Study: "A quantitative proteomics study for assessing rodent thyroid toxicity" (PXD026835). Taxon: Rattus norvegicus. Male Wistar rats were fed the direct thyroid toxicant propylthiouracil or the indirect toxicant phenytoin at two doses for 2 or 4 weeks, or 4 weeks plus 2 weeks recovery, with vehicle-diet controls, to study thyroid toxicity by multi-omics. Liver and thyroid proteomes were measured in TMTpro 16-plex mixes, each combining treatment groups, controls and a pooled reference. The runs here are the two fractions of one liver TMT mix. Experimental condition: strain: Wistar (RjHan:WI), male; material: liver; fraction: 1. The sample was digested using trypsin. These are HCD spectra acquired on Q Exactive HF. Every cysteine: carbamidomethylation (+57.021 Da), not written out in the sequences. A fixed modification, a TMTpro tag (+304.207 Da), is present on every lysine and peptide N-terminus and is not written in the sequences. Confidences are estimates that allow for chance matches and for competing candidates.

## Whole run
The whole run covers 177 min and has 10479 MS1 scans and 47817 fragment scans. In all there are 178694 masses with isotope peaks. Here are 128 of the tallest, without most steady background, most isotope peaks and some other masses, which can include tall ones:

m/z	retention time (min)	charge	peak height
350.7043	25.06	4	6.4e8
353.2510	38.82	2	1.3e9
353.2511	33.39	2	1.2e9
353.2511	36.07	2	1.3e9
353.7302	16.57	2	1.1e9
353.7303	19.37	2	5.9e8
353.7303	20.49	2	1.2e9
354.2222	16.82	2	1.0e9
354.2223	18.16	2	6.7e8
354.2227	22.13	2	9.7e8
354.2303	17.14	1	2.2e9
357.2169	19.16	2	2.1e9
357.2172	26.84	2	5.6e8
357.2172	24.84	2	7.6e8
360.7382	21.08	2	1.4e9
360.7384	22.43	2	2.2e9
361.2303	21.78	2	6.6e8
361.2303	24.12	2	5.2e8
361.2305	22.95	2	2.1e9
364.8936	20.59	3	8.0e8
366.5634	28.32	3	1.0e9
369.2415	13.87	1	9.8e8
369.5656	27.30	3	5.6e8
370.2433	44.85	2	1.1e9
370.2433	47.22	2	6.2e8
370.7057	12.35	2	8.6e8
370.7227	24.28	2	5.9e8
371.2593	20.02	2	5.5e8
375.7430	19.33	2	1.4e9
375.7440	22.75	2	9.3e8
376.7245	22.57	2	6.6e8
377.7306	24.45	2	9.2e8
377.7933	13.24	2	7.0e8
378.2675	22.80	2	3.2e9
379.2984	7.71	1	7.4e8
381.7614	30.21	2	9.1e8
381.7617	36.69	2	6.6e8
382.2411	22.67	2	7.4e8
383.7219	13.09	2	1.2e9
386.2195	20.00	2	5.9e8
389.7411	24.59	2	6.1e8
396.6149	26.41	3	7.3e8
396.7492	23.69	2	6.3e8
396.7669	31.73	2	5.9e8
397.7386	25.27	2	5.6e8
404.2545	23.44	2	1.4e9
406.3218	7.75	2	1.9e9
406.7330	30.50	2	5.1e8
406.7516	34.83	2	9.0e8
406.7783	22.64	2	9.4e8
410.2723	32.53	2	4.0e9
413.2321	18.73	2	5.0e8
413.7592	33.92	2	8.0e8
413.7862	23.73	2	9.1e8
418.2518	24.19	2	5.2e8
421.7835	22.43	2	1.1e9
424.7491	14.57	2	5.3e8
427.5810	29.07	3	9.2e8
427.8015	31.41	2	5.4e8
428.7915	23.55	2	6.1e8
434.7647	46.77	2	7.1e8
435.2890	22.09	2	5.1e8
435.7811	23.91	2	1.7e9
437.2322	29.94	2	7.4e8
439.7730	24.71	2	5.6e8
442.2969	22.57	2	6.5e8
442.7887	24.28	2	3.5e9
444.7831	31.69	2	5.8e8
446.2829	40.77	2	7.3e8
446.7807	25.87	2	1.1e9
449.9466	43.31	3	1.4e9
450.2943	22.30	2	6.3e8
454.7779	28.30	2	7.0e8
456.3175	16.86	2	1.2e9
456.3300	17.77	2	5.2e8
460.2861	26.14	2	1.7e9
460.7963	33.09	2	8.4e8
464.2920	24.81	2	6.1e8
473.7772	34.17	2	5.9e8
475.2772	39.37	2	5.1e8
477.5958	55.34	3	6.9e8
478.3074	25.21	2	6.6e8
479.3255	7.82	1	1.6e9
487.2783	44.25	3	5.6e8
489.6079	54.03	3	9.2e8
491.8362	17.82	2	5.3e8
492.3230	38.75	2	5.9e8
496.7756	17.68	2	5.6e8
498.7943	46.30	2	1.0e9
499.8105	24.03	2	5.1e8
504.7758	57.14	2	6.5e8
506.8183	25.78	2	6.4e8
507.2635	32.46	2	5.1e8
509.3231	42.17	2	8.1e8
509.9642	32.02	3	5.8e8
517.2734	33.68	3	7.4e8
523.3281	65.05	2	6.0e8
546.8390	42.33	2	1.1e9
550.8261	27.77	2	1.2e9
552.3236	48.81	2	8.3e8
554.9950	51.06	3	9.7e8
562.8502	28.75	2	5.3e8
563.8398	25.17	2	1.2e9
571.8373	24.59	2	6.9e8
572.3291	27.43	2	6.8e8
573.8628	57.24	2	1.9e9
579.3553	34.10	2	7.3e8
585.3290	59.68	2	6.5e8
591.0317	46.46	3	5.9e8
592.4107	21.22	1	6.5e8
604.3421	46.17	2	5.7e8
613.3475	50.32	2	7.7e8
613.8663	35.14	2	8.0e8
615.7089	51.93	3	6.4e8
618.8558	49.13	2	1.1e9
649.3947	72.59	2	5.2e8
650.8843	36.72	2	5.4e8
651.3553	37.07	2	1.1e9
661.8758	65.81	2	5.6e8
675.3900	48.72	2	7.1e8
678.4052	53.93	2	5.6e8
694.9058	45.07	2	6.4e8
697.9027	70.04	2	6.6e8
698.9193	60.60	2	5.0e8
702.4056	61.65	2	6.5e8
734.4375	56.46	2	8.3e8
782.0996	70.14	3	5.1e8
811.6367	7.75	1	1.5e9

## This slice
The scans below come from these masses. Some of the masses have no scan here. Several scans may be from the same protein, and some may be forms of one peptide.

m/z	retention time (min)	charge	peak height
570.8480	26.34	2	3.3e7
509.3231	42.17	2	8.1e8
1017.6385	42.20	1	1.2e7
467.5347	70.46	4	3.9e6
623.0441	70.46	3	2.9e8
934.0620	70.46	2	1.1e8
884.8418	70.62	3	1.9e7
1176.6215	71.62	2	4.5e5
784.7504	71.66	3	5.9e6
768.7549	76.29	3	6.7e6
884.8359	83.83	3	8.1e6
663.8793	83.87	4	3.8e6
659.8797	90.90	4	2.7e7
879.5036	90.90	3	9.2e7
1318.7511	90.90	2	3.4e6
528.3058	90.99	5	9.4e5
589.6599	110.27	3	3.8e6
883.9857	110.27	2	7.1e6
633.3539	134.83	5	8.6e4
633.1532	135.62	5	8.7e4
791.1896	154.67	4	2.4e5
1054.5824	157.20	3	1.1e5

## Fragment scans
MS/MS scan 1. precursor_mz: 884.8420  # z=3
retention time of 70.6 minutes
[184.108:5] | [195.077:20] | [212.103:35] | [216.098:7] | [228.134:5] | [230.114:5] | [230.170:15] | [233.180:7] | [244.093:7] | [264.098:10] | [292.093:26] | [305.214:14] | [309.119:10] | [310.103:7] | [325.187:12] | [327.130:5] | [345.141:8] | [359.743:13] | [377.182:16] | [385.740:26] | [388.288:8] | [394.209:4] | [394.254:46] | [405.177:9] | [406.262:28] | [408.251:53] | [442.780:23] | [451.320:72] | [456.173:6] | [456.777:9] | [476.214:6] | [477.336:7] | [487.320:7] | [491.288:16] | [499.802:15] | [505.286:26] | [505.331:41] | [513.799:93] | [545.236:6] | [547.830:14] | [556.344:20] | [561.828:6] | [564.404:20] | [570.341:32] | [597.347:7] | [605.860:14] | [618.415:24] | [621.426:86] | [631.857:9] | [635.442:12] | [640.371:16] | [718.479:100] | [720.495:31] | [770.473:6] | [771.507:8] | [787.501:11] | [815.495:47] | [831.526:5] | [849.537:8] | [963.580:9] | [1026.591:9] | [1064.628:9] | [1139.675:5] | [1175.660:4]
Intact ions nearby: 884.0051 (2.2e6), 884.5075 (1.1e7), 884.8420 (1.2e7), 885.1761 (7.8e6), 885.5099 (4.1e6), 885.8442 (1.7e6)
Assigned peaks:
y1	451.320
y2	564.404
y3	621.426
y4	720.495
y5	849.537
y6	963.580
y7	1064.628
b1	406.262
b2	505.331
b3	618.415
y5-H2O	831.526
y8-NH3	1175.660
b2-H2O	487.320
b5-CH4SO	815.495
b7-CH4SO	1026.591
b8-CH4SO	1139.675
a2	477.336
int. PNI	325.187
int. TNE-H2O	327.130
int. TNE	345.141
whole tag	305.214
Proposed peptide: TVLM(ox)NPNIASVQTNEVGLK (0.90)
Protein: Carbamoyl-phosphate synthase [ammonia], mitochondrial (Cps1, P07756)

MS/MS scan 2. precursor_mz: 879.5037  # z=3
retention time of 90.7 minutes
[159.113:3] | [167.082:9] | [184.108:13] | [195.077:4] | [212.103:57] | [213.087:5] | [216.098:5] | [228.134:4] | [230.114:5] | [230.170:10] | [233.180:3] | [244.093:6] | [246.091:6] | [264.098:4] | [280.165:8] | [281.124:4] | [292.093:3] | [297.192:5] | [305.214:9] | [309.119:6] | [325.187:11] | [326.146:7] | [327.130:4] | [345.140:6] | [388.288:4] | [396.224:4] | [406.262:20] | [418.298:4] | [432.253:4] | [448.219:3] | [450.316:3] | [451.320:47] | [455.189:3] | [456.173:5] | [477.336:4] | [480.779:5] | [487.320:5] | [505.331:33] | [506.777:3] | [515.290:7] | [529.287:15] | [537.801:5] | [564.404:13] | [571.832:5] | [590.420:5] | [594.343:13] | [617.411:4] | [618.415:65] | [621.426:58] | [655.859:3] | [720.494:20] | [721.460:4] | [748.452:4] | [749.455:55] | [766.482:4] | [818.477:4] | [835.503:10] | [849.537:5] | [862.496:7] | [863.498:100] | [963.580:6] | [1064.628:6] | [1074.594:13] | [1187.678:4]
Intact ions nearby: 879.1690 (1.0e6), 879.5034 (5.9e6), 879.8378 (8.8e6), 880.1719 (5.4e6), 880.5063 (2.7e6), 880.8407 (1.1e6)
Against scan 1, the neutral mass is about 16.01 Da lighter. Recurring here: scan 1's b3, y1, y2, y3, y4, y5, y6 and y7.
Assigned peaks:
y1	451.320
y2	564.404
y3	621.426
y4	720.494
y5	849.537
y6	963.580
y7	1064.628
b1	406.262
b2	505.331
b3	618.415
b4	749.455
b5	863.498
b7	1074.594
b8	1187.678
b2-H2O	487.320
a2	477.336
a3	590.420
a4	721.460
a5	835.503
int. NP-CO	184.108
int. NP	212.103
int. TN	216.098
int. NI	228.134
int. QT	230.114
int. NE	244.093
int. MN	246.091
int. PNI	325.187
int. NPN	326.146
int. TNE-H2O	327.130
int. TNE	345.140
int. PNIA	396.224
whole tag	305.214
Proposed peptide: TVLMNPNIASVQTNEVGLK (0.99)
Protein: Carbamoyl-phosphate synthase [ammonia], mitochondrial (Cps1, P07756)

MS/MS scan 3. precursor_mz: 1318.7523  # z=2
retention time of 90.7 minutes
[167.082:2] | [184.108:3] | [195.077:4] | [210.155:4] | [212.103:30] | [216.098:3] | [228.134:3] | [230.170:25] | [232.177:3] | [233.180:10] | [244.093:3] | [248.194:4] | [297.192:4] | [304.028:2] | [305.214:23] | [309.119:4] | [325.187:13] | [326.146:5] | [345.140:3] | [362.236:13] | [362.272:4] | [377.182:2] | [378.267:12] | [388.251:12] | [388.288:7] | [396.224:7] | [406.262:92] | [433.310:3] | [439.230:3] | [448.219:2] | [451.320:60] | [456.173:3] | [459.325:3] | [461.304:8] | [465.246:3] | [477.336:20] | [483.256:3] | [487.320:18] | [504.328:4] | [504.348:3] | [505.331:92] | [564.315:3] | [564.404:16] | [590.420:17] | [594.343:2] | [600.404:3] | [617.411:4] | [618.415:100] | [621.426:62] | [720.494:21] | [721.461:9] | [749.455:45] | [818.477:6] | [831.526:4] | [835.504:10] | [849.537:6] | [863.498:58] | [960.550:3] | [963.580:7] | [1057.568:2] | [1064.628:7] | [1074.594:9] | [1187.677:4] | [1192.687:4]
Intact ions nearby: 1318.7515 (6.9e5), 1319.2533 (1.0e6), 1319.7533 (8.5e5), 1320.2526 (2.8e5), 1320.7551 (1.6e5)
Same neutral mass as scan 2, at another charge and at about the same time. Shared peaks include scan 2's b8, y1, y2, y3, y4, y5, y6 and y7.
Assigned peaks:
y1	451.320
y2	564.404
y3	621.426
y4	720.494
y5	849.537
y6	963.580
y7	1064.628
y8	1192.687
b1	406.262
b2	505.331
b3	618.415
b4	749.455
b5	863.498
b6	960.550
b7	1074.594
b8	1187.677
y1-H2O	433.310
y5-H2O	831.526
b2-H2O	487.320
b3-H2O	600.404
b7-NH3	1057.568
a1	378.267
a2	477.336
a3	590.420
a4	721.461
a5	835.504
int. NP-CO	184.108
int. NP	212.103
int. TN	216.098
int. NI	228.134
int. NE	244.093
int. PNI	325.187
int. NPN	326.146
int. TNE	345.140
int. PNIA	396.224
int. NPNI	439.230
int. PNIAS	483.256
whole tag	305.214
Proposed peptide: TVLMNPNIASVQTNEVGLK (0.99)
Protein: Carbamoyl-phosphate synthase [ammonia], mitochondrial (Cps1, P07756)

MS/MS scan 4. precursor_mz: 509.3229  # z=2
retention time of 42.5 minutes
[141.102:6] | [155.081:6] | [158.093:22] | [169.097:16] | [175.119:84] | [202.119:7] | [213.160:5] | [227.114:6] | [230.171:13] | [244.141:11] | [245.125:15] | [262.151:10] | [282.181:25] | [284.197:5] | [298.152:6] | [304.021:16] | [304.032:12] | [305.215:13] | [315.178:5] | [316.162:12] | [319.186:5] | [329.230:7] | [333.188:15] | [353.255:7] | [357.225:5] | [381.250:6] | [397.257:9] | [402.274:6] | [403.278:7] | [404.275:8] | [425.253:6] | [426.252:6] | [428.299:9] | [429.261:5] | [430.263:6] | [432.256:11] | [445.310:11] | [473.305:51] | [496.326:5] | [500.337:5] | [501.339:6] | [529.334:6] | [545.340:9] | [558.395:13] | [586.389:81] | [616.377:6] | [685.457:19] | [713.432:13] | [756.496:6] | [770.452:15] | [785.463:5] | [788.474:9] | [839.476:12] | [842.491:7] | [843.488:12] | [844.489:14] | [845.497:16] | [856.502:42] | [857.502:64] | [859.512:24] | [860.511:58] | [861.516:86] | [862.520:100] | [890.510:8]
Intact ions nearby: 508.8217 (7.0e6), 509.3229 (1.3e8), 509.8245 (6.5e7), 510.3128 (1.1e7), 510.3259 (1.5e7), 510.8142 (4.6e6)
Assigned peaks:
y1	175.119
y2	262.151
y3	333.188
y4	432.256
y5	545.340
y6	616.377
b2	473.305
b3	586.389
b4	685.457
b5	756.496
y1-NH3	158.093
y2-H2O	244.141
y2-NH3	245.125
y3-H2O	315.178
y3-NH3	316.162
a2	445.310
a3	558.395
int. ALV	284.197
whole tag	305.215
Proposed peptide: PALVASR (0.99)
Protein: Carbamoyl-phosphate synthase [ammonia], mitochondrial (Cps1, P07756)

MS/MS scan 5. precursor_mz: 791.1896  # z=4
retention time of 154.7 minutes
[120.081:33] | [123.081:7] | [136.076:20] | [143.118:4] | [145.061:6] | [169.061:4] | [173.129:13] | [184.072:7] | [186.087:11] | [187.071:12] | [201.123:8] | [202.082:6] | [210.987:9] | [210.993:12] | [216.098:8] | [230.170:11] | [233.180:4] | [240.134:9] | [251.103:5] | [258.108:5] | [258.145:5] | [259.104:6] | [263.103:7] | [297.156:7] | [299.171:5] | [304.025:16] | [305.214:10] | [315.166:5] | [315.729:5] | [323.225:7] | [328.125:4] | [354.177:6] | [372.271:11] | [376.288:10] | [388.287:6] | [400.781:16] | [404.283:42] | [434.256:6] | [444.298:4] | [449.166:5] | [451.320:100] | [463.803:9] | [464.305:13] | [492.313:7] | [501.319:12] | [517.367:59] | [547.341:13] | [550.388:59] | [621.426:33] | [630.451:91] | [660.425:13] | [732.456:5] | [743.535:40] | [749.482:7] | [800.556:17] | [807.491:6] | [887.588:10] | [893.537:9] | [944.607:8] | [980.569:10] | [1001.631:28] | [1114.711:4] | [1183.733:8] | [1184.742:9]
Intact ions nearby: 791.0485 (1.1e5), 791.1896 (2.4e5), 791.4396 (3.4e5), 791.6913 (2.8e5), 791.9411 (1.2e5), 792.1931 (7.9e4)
Assigned peaks:
y1	451.320
y2	550.388
y3	621.426
y4	749.482
y6	893.537
y7	980.569
b1	404.283
b2	517.367
b3	630.451
b4	743.535
b5	800.556
b6	887.588
b7	944.607
b8	1001.631
b9	1114.711
y4-NH3	732.456
b10-H2O	1183.733
a1	376.288
int. GS	145.061
int. GE-H2O	169.061
int. LS-CO	173.129
int. GSG-H2O	184.072
int. GQ	186.087
int. GE	187.071
int. LS	201.123
int. GSG	202.082
int. SQ	216.098
int. LGS-H2O	240.134
int. YS	251.103
int. AGE	258.108
int. LGS	258.145
int. GSGG	259.104
int. FD	263.103
int. IGQ	299.171
int. LGSG	315.166
int. GEFD	449.166
imm F	120.081
imm Y	136.076
whole tag	305.214
b10-H2O 13C	1184.742
Proposed peptide: VLILGSGGLSIGQAGEFDYSGSQAVK (0.99)
Protein: Carbamoyl-phosphate synthase [ammonia], mitochondrial (Cps1, P07756)

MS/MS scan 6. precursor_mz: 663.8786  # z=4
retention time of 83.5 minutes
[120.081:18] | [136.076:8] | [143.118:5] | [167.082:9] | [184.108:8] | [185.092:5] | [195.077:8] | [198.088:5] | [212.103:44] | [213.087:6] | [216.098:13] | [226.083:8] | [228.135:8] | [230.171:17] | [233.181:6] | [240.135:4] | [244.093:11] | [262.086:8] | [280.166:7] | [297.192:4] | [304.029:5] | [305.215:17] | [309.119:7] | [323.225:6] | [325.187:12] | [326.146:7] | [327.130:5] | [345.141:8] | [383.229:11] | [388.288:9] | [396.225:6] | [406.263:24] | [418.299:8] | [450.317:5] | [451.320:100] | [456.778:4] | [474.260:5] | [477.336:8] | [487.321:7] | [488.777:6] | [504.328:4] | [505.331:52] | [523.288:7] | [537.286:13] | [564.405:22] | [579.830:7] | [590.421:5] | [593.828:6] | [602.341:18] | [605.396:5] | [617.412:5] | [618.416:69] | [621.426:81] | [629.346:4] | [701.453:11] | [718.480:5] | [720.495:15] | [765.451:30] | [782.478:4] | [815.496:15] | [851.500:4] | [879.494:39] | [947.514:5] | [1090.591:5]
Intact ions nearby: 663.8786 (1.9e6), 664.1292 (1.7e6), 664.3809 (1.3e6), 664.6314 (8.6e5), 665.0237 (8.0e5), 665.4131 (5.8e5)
Same neutral mass as scan 1, in a different charge state, but 13 min later. Shared peaks include scan 1's b1, b2, b3, y1, y2, y3 and y4.
Assigned peaks:
y1	451.320
y2	564.405
y3	621.426
y4	720.495
b1	406.263
b2	505.331
b3	618.416
b4	765.451
b5	879.494
b7	1090.591
b2-H2O	487.321
b4-CH4SO	701.453
b5-CH4SO	815.496
a2	477.336
a3	590.421
a5	851.500
int. NP-CO	184.108
int. TN-H2O	198.088
int. NP	212.103
int. TN	216.098
int. NE-H2O	226.083
int. NI	228.135
int. NE	244.093
int. M(ox)N	262.086
int. PNI	325.187
int. NPN	326.146
int. TNE-H2O	327.130
int. TNE	345.141
int. PNIA	396.225
whole tag	305.215
Proposed peptide: TVLM(ox)NPNIASVQTNEVGLK (0.99)
Protein: Carbamoyl-phosphate synthase [ammonia], mitochondrial (Cps1, P07756)

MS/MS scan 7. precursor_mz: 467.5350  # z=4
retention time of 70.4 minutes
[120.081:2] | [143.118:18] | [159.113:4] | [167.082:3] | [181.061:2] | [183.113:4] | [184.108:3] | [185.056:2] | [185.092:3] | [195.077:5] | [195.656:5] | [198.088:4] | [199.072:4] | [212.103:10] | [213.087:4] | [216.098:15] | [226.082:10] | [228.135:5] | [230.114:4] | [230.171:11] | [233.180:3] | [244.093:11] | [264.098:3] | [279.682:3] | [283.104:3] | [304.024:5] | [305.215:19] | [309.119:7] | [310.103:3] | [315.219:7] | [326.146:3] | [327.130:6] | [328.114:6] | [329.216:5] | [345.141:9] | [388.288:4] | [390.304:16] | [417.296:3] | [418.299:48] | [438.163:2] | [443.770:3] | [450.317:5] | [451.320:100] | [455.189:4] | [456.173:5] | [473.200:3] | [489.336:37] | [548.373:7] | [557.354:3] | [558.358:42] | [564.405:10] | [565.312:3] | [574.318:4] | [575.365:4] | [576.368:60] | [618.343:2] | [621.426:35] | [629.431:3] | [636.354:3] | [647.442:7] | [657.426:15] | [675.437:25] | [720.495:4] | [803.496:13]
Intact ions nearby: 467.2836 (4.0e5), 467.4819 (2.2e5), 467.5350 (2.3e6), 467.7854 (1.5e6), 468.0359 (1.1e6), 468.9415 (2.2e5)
Compared with scan 2, this peptide measures about 769.38 Da lighter. The peaks in common include scan 2's y1, y2, y3 and y4. Moved by the same mass: that scan's b8 to 418.299 (b1 here).
Assigned peaks:
y1	451.320
y2	564.405
y3	621.426
y4	720.495
b1	418.299
b2	489.336
b3	576.368
b4	675.437
b5	803.496
b3-H2O	558.358
b4-H2O	657.426
a1	390.304
a3	548.373
a4	647.442
int. TN-H2O	198.088
int. QT-H2O	212.103
int. TN	216.098
int. NE-H2O	226.082
int. VQ	228.135
int. QT	230.114
int. NE	244.093
int. TNE-H2O	327.130
int. TNE	345.141
int. QTNE	473.200
whole tag	305.215
Proposed peptide: IASVQTNEVGLK (0.99)
Protein: Carbamoyl-phosphate synthase [ammonia], mitochondrial (Cps1, P07756)

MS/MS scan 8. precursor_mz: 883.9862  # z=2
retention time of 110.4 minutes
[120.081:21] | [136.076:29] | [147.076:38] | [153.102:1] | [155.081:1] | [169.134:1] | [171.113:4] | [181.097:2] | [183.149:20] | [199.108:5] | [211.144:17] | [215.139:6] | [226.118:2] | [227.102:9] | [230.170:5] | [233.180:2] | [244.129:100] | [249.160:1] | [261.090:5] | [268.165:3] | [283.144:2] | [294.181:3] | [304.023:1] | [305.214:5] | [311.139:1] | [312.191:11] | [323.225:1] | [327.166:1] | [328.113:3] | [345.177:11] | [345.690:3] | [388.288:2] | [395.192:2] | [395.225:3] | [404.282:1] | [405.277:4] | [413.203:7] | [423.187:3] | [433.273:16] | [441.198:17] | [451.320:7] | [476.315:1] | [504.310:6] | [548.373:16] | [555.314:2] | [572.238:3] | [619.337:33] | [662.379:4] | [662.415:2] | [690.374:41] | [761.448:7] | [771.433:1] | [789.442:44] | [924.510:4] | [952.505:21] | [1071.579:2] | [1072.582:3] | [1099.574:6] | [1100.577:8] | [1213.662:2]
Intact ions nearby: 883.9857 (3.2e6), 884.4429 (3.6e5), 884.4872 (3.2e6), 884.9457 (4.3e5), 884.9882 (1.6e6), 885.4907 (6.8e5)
Assigned peaks:
y1	147.076
y2	244.129
y3	345.177
y5	555.314
b1	433.273
b2	504.310
b3	619.337
b4	690.374
b5	789.442
b6	952.505
b7	1099.574
y2-H2O	226.118
y2-NH3	227.102
y3-H2O	327.166
b5-H2O	771.433
a1	405.277
a2	476.315
a4	662.379
a5	761.448
a6	924.510
a7	1071.579
int. AV	171.113
int. TP-H2O	181.097
int. LP-CO	183.149
int. TP	199.108
int. LP	211.144
int. IT	215.139
int. YF-CO	283.144
int. PIT-H2O	294.181
int. YF	311.139
int. PIT	312.191
imm F	120.081
imm Y	136.076
whole tag	305.214
a7 13C	1072.582
b7 13C	1100.577
Proposed peptide: QADAVYFLPITPQ (0.99)
Protein: Carbamoyl-phosphate synthase [ammonia], mitochondrial (Cps1, P07756)

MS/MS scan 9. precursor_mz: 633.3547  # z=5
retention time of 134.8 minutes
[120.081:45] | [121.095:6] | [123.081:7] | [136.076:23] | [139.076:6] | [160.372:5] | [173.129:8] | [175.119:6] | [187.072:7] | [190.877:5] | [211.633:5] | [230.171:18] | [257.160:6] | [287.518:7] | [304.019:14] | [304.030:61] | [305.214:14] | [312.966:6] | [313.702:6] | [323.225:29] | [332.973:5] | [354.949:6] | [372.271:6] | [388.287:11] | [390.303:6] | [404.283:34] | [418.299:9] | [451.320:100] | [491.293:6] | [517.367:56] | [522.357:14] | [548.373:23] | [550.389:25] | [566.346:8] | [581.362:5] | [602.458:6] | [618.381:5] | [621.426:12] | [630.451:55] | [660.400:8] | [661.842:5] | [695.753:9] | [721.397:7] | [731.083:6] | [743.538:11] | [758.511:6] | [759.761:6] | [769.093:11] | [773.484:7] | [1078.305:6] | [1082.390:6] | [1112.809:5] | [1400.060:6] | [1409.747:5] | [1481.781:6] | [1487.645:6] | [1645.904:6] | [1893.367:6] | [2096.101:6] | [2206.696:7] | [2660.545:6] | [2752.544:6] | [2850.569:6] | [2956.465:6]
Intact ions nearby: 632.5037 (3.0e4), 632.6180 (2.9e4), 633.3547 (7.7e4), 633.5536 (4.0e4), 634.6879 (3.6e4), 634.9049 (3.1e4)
Assigned peaks:
y1	451.320
y2	550.389
y3	621.426
b1	404.283
b2	517.367
b3	630.451
b4	743.538
a3	602.458
int. GE	187.072
imm F	120.081
imm Y	136.076
whole tag	305.214
Proposed peptide: VLILGSGGLSIGQAGEFDYSGSQAVK selected as M+1 (0.90)
Protein: Carbamoyl-phosphate synthase [ammonia], mitochondrial (Cps1, P07756)

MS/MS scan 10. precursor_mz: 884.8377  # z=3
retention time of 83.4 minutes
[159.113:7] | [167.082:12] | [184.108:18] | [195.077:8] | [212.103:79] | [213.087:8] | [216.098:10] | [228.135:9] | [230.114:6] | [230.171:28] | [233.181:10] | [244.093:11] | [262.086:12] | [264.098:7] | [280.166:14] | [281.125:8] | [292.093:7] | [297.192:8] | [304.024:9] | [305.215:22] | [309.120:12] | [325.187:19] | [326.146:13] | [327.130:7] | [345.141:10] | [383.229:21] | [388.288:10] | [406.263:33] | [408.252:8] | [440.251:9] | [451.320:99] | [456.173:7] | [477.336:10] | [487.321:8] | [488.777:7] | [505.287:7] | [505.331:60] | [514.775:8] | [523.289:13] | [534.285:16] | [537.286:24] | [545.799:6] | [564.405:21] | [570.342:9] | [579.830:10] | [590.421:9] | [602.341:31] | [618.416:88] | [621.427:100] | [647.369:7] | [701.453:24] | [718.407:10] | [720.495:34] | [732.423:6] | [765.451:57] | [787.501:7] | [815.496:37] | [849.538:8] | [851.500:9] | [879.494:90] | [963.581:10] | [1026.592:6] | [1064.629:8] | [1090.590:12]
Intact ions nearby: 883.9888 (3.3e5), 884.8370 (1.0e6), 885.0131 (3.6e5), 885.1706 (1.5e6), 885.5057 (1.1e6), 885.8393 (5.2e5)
The same neutral mass as scan 6, at another charge and at about the same time. The peaks in common include that scan's b3, b4, b5, b7, y1, y2, y3 and y4.
Assigned peaks:
y1	451.320
y2	564.405
y3	621.427
y4	720.495
y5	849.538
y6	963.581
y7	1064.629
b1	406.263
b2	505.331
b3	618.416
b4	765.451
b5	879.494
b7	1090.590
b2-H2O	487.321
b4-CH4SO	701.453
b5-CH4SO	815.496
b7-CH4SO	1026.592
a2	477.336
a3	590.421
a5	851.500
int. NP-CO	184.108
int. NP	212.103
int. TN	216.098
int. NI	228.135
int. QT	230.114
int. NE	244.093
int. M(ox)N	262.086
int. PNI	325.187
int. NPN	326.146
int. TNE-H2O	327.130
int. TNE	345.141
whole tag	305.215
Proposed peptide: TVLM(ox)NPNIASVQTNEVGLK (0.99)
Protein: Carbamoyl-phosphate synthase [ammonia], mitochondrial (Cps1, P07756)

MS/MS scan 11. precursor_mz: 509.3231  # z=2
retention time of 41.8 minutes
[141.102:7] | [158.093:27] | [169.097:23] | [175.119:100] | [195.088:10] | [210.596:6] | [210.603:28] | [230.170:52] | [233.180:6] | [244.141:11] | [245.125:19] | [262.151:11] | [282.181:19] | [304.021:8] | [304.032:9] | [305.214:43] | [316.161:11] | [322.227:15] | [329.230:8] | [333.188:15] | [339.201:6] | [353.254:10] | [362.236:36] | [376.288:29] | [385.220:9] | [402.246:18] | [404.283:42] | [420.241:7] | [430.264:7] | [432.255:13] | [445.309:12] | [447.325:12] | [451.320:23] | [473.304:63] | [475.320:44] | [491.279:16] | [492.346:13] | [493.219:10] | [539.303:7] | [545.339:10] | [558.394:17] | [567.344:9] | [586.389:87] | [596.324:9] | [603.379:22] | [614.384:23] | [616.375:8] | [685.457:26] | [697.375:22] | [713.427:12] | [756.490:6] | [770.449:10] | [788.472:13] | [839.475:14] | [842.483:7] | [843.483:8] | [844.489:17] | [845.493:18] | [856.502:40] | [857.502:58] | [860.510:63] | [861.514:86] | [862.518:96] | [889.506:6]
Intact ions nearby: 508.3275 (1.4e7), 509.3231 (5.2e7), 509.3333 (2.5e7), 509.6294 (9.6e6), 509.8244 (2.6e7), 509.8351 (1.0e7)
The same precursor as scan 4. Recurring here: scan 4's b4, b5, y1, y2, y3, y4, y5 and y6.
Assigned peaks:
y1	175.119
y2	262.151
y3	333.188
y4	432.255
y5	545.339
y6	616.375
b2	473.304
b3	586.389
b4	685.457
b5	756.490
y1-NH3	158.093
y2-H2O	244.141
y2-NH3	245.125
y3-NH3	316.161
a2	445.309
a3	558.394
whole tag	305.214
Proposed peptide: PALVASR (0.99)
Protein: Carbamoyl-phosphate synthase [ammonia], mitochondrial (Cps1, P07756)

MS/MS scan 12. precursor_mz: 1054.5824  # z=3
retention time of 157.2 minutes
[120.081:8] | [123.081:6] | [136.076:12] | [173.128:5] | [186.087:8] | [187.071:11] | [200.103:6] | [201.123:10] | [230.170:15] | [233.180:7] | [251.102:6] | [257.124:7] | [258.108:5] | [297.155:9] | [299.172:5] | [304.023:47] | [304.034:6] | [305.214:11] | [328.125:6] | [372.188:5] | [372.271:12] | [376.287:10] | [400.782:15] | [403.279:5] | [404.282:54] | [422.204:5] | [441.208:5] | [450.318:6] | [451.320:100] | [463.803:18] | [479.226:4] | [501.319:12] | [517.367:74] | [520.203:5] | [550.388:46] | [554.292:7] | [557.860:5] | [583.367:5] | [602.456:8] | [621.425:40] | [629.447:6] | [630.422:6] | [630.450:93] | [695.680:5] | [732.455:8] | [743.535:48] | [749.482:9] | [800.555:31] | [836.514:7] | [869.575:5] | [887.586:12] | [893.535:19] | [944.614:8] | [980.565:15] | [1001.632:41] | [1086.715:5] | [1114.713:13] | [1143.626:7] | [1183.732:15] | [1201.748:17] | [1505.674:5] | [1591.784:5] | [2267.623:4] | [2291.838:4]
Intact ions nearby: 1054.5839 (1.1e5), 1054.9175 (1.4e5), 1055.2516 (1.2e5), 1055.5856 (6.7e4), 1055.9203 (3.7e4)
Same neutral mass as scan 5, at another charge, but 3 min later. The peaks in common include that scan's b8, b9, y1, y2, y3, y4, y6 and y7.
Assigned peaks:
y1	451.320
y2	550.388
y3	621.425
y4	749.482
y5	836.514
y6	893.535
y7	980.565
y8	1143.626
y12	1591.784
b1	404.282
b2	517.367
b3	630.450
b4	743.535
b5	800.555
b6	887.586
b7	944.614
b8	1001.632
b9	1114.713
b10	1201.748
y4-NH3	732.455
b6-H2O	869.575
b10-H2O	1183.732
a1	376.287
a3	602.456
a9	1086.715
int. LS-CO	173.128
int. GQ	186.087
int. GE	187.071
int. QA	200.103
int. LS	201.123
int. YS	251.102
int. GQA	257.124
int. AGE	258.108
int. IGQ	299.172
imm F	120.081
imm Y	136.076
whole tag	305.214
Proposed peptide: VLILGSGGLSIGQAGEFDYSGSQAVK (0.99)
Protein: Carbamoyl-phosphate synthase [ammonia], mitochondrial (Cps1, P07756)

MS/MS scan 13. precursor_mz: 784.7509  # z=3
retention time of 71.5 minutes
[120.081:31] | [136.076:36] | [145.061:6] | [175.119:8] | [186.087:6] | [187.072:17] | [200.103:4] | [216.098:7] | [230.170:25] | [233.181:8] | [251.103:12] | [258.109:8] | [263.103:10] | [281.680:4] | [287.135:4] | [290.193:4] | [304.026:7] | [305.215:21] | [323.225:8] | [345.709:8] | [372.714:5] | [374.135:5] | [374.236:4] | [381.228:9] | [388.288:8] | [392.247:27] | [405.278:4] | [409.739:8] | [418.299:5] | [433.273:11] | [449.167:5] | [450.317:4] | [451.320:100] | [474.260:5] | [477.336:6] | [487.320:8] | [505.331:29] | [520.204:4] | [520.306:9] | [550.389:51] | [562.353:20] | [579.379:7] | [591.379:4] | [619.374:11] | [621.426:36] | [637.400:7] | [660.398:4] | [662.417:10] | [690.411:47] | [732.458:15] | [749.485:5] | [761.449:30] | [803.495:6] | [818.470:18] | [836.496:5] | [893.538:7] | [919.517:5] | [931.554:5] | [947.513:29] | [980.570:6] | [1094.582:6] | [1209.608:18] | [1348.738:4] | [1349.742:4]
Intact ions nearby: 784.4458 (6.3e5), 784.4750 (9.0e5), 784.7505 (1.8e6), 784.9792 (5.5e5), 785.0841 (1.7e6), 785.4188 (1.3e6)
Relative to scan 12, this peptide measures about 809.49 Da lighter. Recurring here: that scan's y1, y2, y3, y4, y6 and y7. Shifted by that mass: that scan's b10 to 392.247 (b1 here).
Assigned peaks:
y1	451.320
y2	550.389
y3	621.426
y4	749.485
y6	893.538
y7	980.570
b1	392.247
b2	505.331
b3	562.353
b4	690.411
b5	761.449
b6	818.470
b7	947.513
b8	1094.582
b9	1209.608
y4-NH3	732.458
b2-H2O	487.320
a2	477.336
a4	662.417
a7	919.517
int. SG	145.061
int. GQ	186.087
int. GE	187.072
int. QA	200.103
int. SQ	216.098
int. YS	251.103
int. AGE	258.109
int. FD	263.103
int. SQA	287.135
int. GEFD	449.167
imm F	120.081
imm Y	136.076
whole tag	305.215
Proposed peptide: SIGQAGEFDYSGSQAVK (0.99)
Protein: Carbamoyl-phosphate synthase [ammonia], mitochondrial (Cps1, P07756)

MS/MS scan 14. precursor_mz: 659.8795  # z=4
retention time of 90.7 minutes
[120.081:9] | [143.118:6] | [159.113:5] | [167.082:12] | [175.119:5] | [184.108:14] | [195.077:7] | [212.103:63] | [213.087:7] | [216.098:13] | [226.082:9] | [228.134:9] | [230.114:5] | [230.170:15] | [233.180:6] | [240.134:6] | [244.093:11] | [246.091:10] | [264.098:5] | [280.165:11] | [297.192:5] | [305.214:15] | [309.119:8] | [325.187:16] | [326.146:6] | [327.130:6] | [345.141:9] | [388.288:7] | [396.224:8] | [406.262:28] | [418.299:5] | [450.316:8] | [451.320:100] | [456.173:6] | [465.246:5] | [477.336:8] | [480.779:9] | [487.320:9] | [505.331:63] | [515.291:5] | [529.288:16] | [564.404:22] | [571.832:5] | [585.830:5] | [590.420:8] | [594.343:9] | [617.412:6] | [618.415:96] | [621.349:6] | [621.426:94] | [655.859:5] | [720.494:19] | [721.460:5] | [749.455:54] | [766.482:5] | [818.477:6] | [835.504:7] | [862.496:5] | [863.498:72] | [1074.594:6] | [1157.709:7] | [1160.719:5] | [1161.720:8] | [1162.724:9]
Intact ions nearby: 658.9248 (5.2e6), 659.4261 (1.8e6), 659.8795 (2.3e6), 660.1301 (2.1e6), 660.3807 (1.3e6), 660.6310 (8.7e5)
The same neutral mass as scan 2, in a different charge state and at about the same time. Recurring here: that scan's b3, b4, b5, b7, y1, y2, y3 and y4.
Assigned peaks:
y1	451.320
y2	564.404
y3	621.426
y4	720.494
b1	406.262
b2	505.331
b3	618.415
b4	749.455
b5	863.498
b7	1074.594
b2-H2O	487.320
a2	477.336
a3	590.420
a4	721.460
a5	835.504
int. NP-CO	184.108
int. NP	212.103
int. TN	216.098
int. NE-H2O	226.082
int. NI	228.134
int. QT	230.114
int. NE	244.093
int. MN	246.091
int. PNI	325.187
int. NPN	326.146
int. TNE-H2O	327.130
int. TNE	345.141
int. PNIA	396.224
whole tag	305.214
Proposed peptide: TVLMNPNIASVQTNEVGLK (0.99)
Protein: Carbamoyl-phosphate synthase [ammonia], mitochondrial (Cps1, P07756)

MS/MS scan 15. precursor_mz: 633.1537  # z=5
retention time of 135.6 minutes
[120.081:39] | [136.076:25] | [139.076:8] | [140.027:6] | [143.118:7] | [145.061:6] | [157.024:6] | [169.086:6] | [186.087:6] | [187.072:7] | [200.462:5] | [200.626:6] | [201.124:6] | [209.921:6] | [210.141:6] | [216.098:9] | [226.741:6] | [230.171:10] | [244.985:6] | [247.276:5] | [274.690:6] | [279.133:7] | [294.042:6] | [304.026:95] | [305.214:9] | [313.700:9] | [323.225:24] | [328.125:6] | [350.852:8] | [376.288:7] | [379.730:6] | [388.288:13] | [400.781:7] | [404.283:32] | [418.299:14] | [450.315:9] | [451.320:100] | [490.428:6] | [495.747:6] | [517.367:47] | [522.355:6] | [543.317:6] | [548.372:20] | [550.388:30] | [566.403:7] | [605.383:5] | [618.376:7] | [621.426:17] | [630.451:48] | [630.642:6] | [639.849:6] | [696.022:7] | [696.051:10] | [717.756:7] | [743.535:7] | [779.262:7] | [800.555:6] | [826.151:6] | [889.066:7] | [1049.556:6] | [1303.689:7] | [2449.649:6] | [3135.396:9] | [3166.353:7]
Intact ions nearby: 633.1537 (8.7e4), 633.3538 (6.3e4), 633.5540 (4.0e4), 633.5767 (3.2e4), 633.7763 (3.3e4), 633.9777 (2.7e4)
The same neutral mass as scan 5, at another charge, but 19 min earlier. Shared peaks include that scan's b1, b2, b3, b4, b5, y1, y2 and y3.
Assigned peaks:
y1	451.320
y2	550.388
y3	621.426
b1	404.283
b2	517.367
b3	630.451
b4	743.535
b5	800.555
a1	376.288
int. GS	145.061
int. GQ	186.087
int. GE	187.072
int. LS	201.124
int. SQ	216.098
imm F	120.081
imm Y	136.076
whole tag	305.214
Proposed peptide: VLILGSGGLSIGQAGEFDYSGSQAVK (0.90)
Protein: Carbamoyl-phosphate synthase [ammonia], mitochondrial (Cps1, P07756)

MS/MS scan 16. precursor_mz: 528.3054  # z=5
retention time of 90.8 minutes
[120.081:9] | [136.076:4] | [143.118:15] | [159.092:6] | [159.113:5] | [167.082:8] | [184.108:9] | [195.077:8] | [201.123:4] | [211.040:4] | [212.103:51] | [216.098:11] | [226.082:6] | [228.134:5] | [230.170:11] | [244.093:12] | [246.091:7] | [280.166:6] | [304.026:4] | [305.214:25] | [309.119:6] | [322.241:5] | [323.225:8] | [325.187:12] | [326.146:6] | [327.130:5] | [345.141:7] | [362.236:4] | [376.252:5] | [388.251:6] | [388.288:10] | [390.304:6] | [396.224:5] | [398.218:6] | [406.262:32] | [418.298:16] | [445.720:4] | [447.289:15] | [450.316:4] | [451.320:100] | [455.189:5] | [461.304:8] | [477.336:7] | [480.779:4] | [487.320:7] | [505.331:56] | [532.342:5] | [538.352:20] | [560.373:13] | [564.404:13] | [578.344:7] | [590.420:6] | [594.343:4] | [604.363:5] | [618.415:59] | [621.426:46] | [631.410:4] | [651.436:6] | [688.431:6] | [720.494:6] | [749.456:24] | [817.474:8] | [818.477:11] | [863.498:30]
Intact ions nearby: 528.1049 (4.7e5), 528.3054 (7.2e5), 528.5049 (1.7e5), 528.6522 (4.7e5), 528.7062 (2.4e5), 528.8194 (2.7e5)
Assigned peaks:
y1	451.320
y2	564.404
y3	621.426
y4	720.494
b1	406.262
b2	505.331
b3	618.415
b4	749.456
b5	863.498
b2-H2O	487.320
a2	477.336
a3	590.420
int. NP-CO	184.108
int. NP	212.103
int. TN	216.098
int. NE-H2O	226.082
int. NI	228.134
int. NE	244.093
int. MN	246.091
int. PNI	325.187
int. NPN	326.146
int. TNE-H2O	327.130
int. TNE	345.141
int. PNIA	396.224
whole tag	305.214
Proposed peptide: TVLMNPNIASVQTNEVGLK selected as M+1 (0.98)
Protein: Carbamoyl-phosphate synthase [ammonia], mitochondrial (Cps1, P07756)

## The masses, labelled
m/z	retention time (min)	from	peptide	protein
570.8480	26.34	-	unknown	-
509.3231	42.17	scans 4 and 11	PALVASR	Cps1
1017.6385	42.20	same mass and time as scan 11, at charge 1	PALVASR	Cps1
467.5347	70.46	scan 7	IASVQTNEVGLK	Cps1
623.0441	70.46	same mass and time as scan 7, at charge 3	IASVQTNEVGLK	Cps1
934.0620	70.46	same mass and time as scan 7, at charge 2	IASVQTNEVGLK	Cps1
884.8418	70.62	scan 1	TVLM(ox)NPNIASVQTNEVGLK	Cps1
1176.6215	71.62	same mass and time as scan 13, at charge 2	SIGQAGEFDYSGSQAVK	Cps1
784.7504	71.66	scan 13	SIGQAGEFDYSGSQAVK	Cps1
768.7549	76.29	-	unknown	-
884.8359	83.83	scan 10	TVLM(ox)NPNIASVQTNEVGLK	Cps1
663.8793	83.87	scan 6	TVLM(ox)NPNIASVQTNEVGLK	Cps1
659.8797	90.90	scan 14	TVLMNPNIASVQTNEVGLK	Cps1
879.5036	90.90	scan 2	TVLMNPNIASVQTNEVGLK	Cps1
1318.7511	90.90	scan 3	TVLMNPNIASVQTNEVGLK	Cps1
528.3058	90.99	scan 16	TVLMNPNIASVQTNEVGLK selected as M+1	Cps1
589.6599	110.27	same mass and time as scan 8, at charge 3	QADAVYFLPITPQ	Cps1
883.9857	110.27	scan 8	QADAVYFLPITPQ	Cps1
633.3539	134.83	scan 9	VLILGSGGLSIGQAGEFDYSGSQAVK selected as M+1	Cps1
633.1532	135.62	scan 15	VLILGSGGLSIGQAGEFDYSGSQAVK	Cps1
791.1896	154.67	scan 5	VLILGSGGLSIGQAGEFDYSGSQAVK	Cps1
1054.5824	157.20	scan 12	VLILGSGGLSIGQAGEFDYSGSQAVK	Cps1

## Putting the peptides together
- Scans 1, 2, 3, 4, 5, 6, 7, 8, 9, 10, 11, 12, 13, 14, 15 and 16: 6 peptides of Carbamoyl-phosphate synthase [ammonia], mitochondrial (Cps1, P07756). These scans cover residues 413-419, 425-450 and 459-490 of its 1500 residues.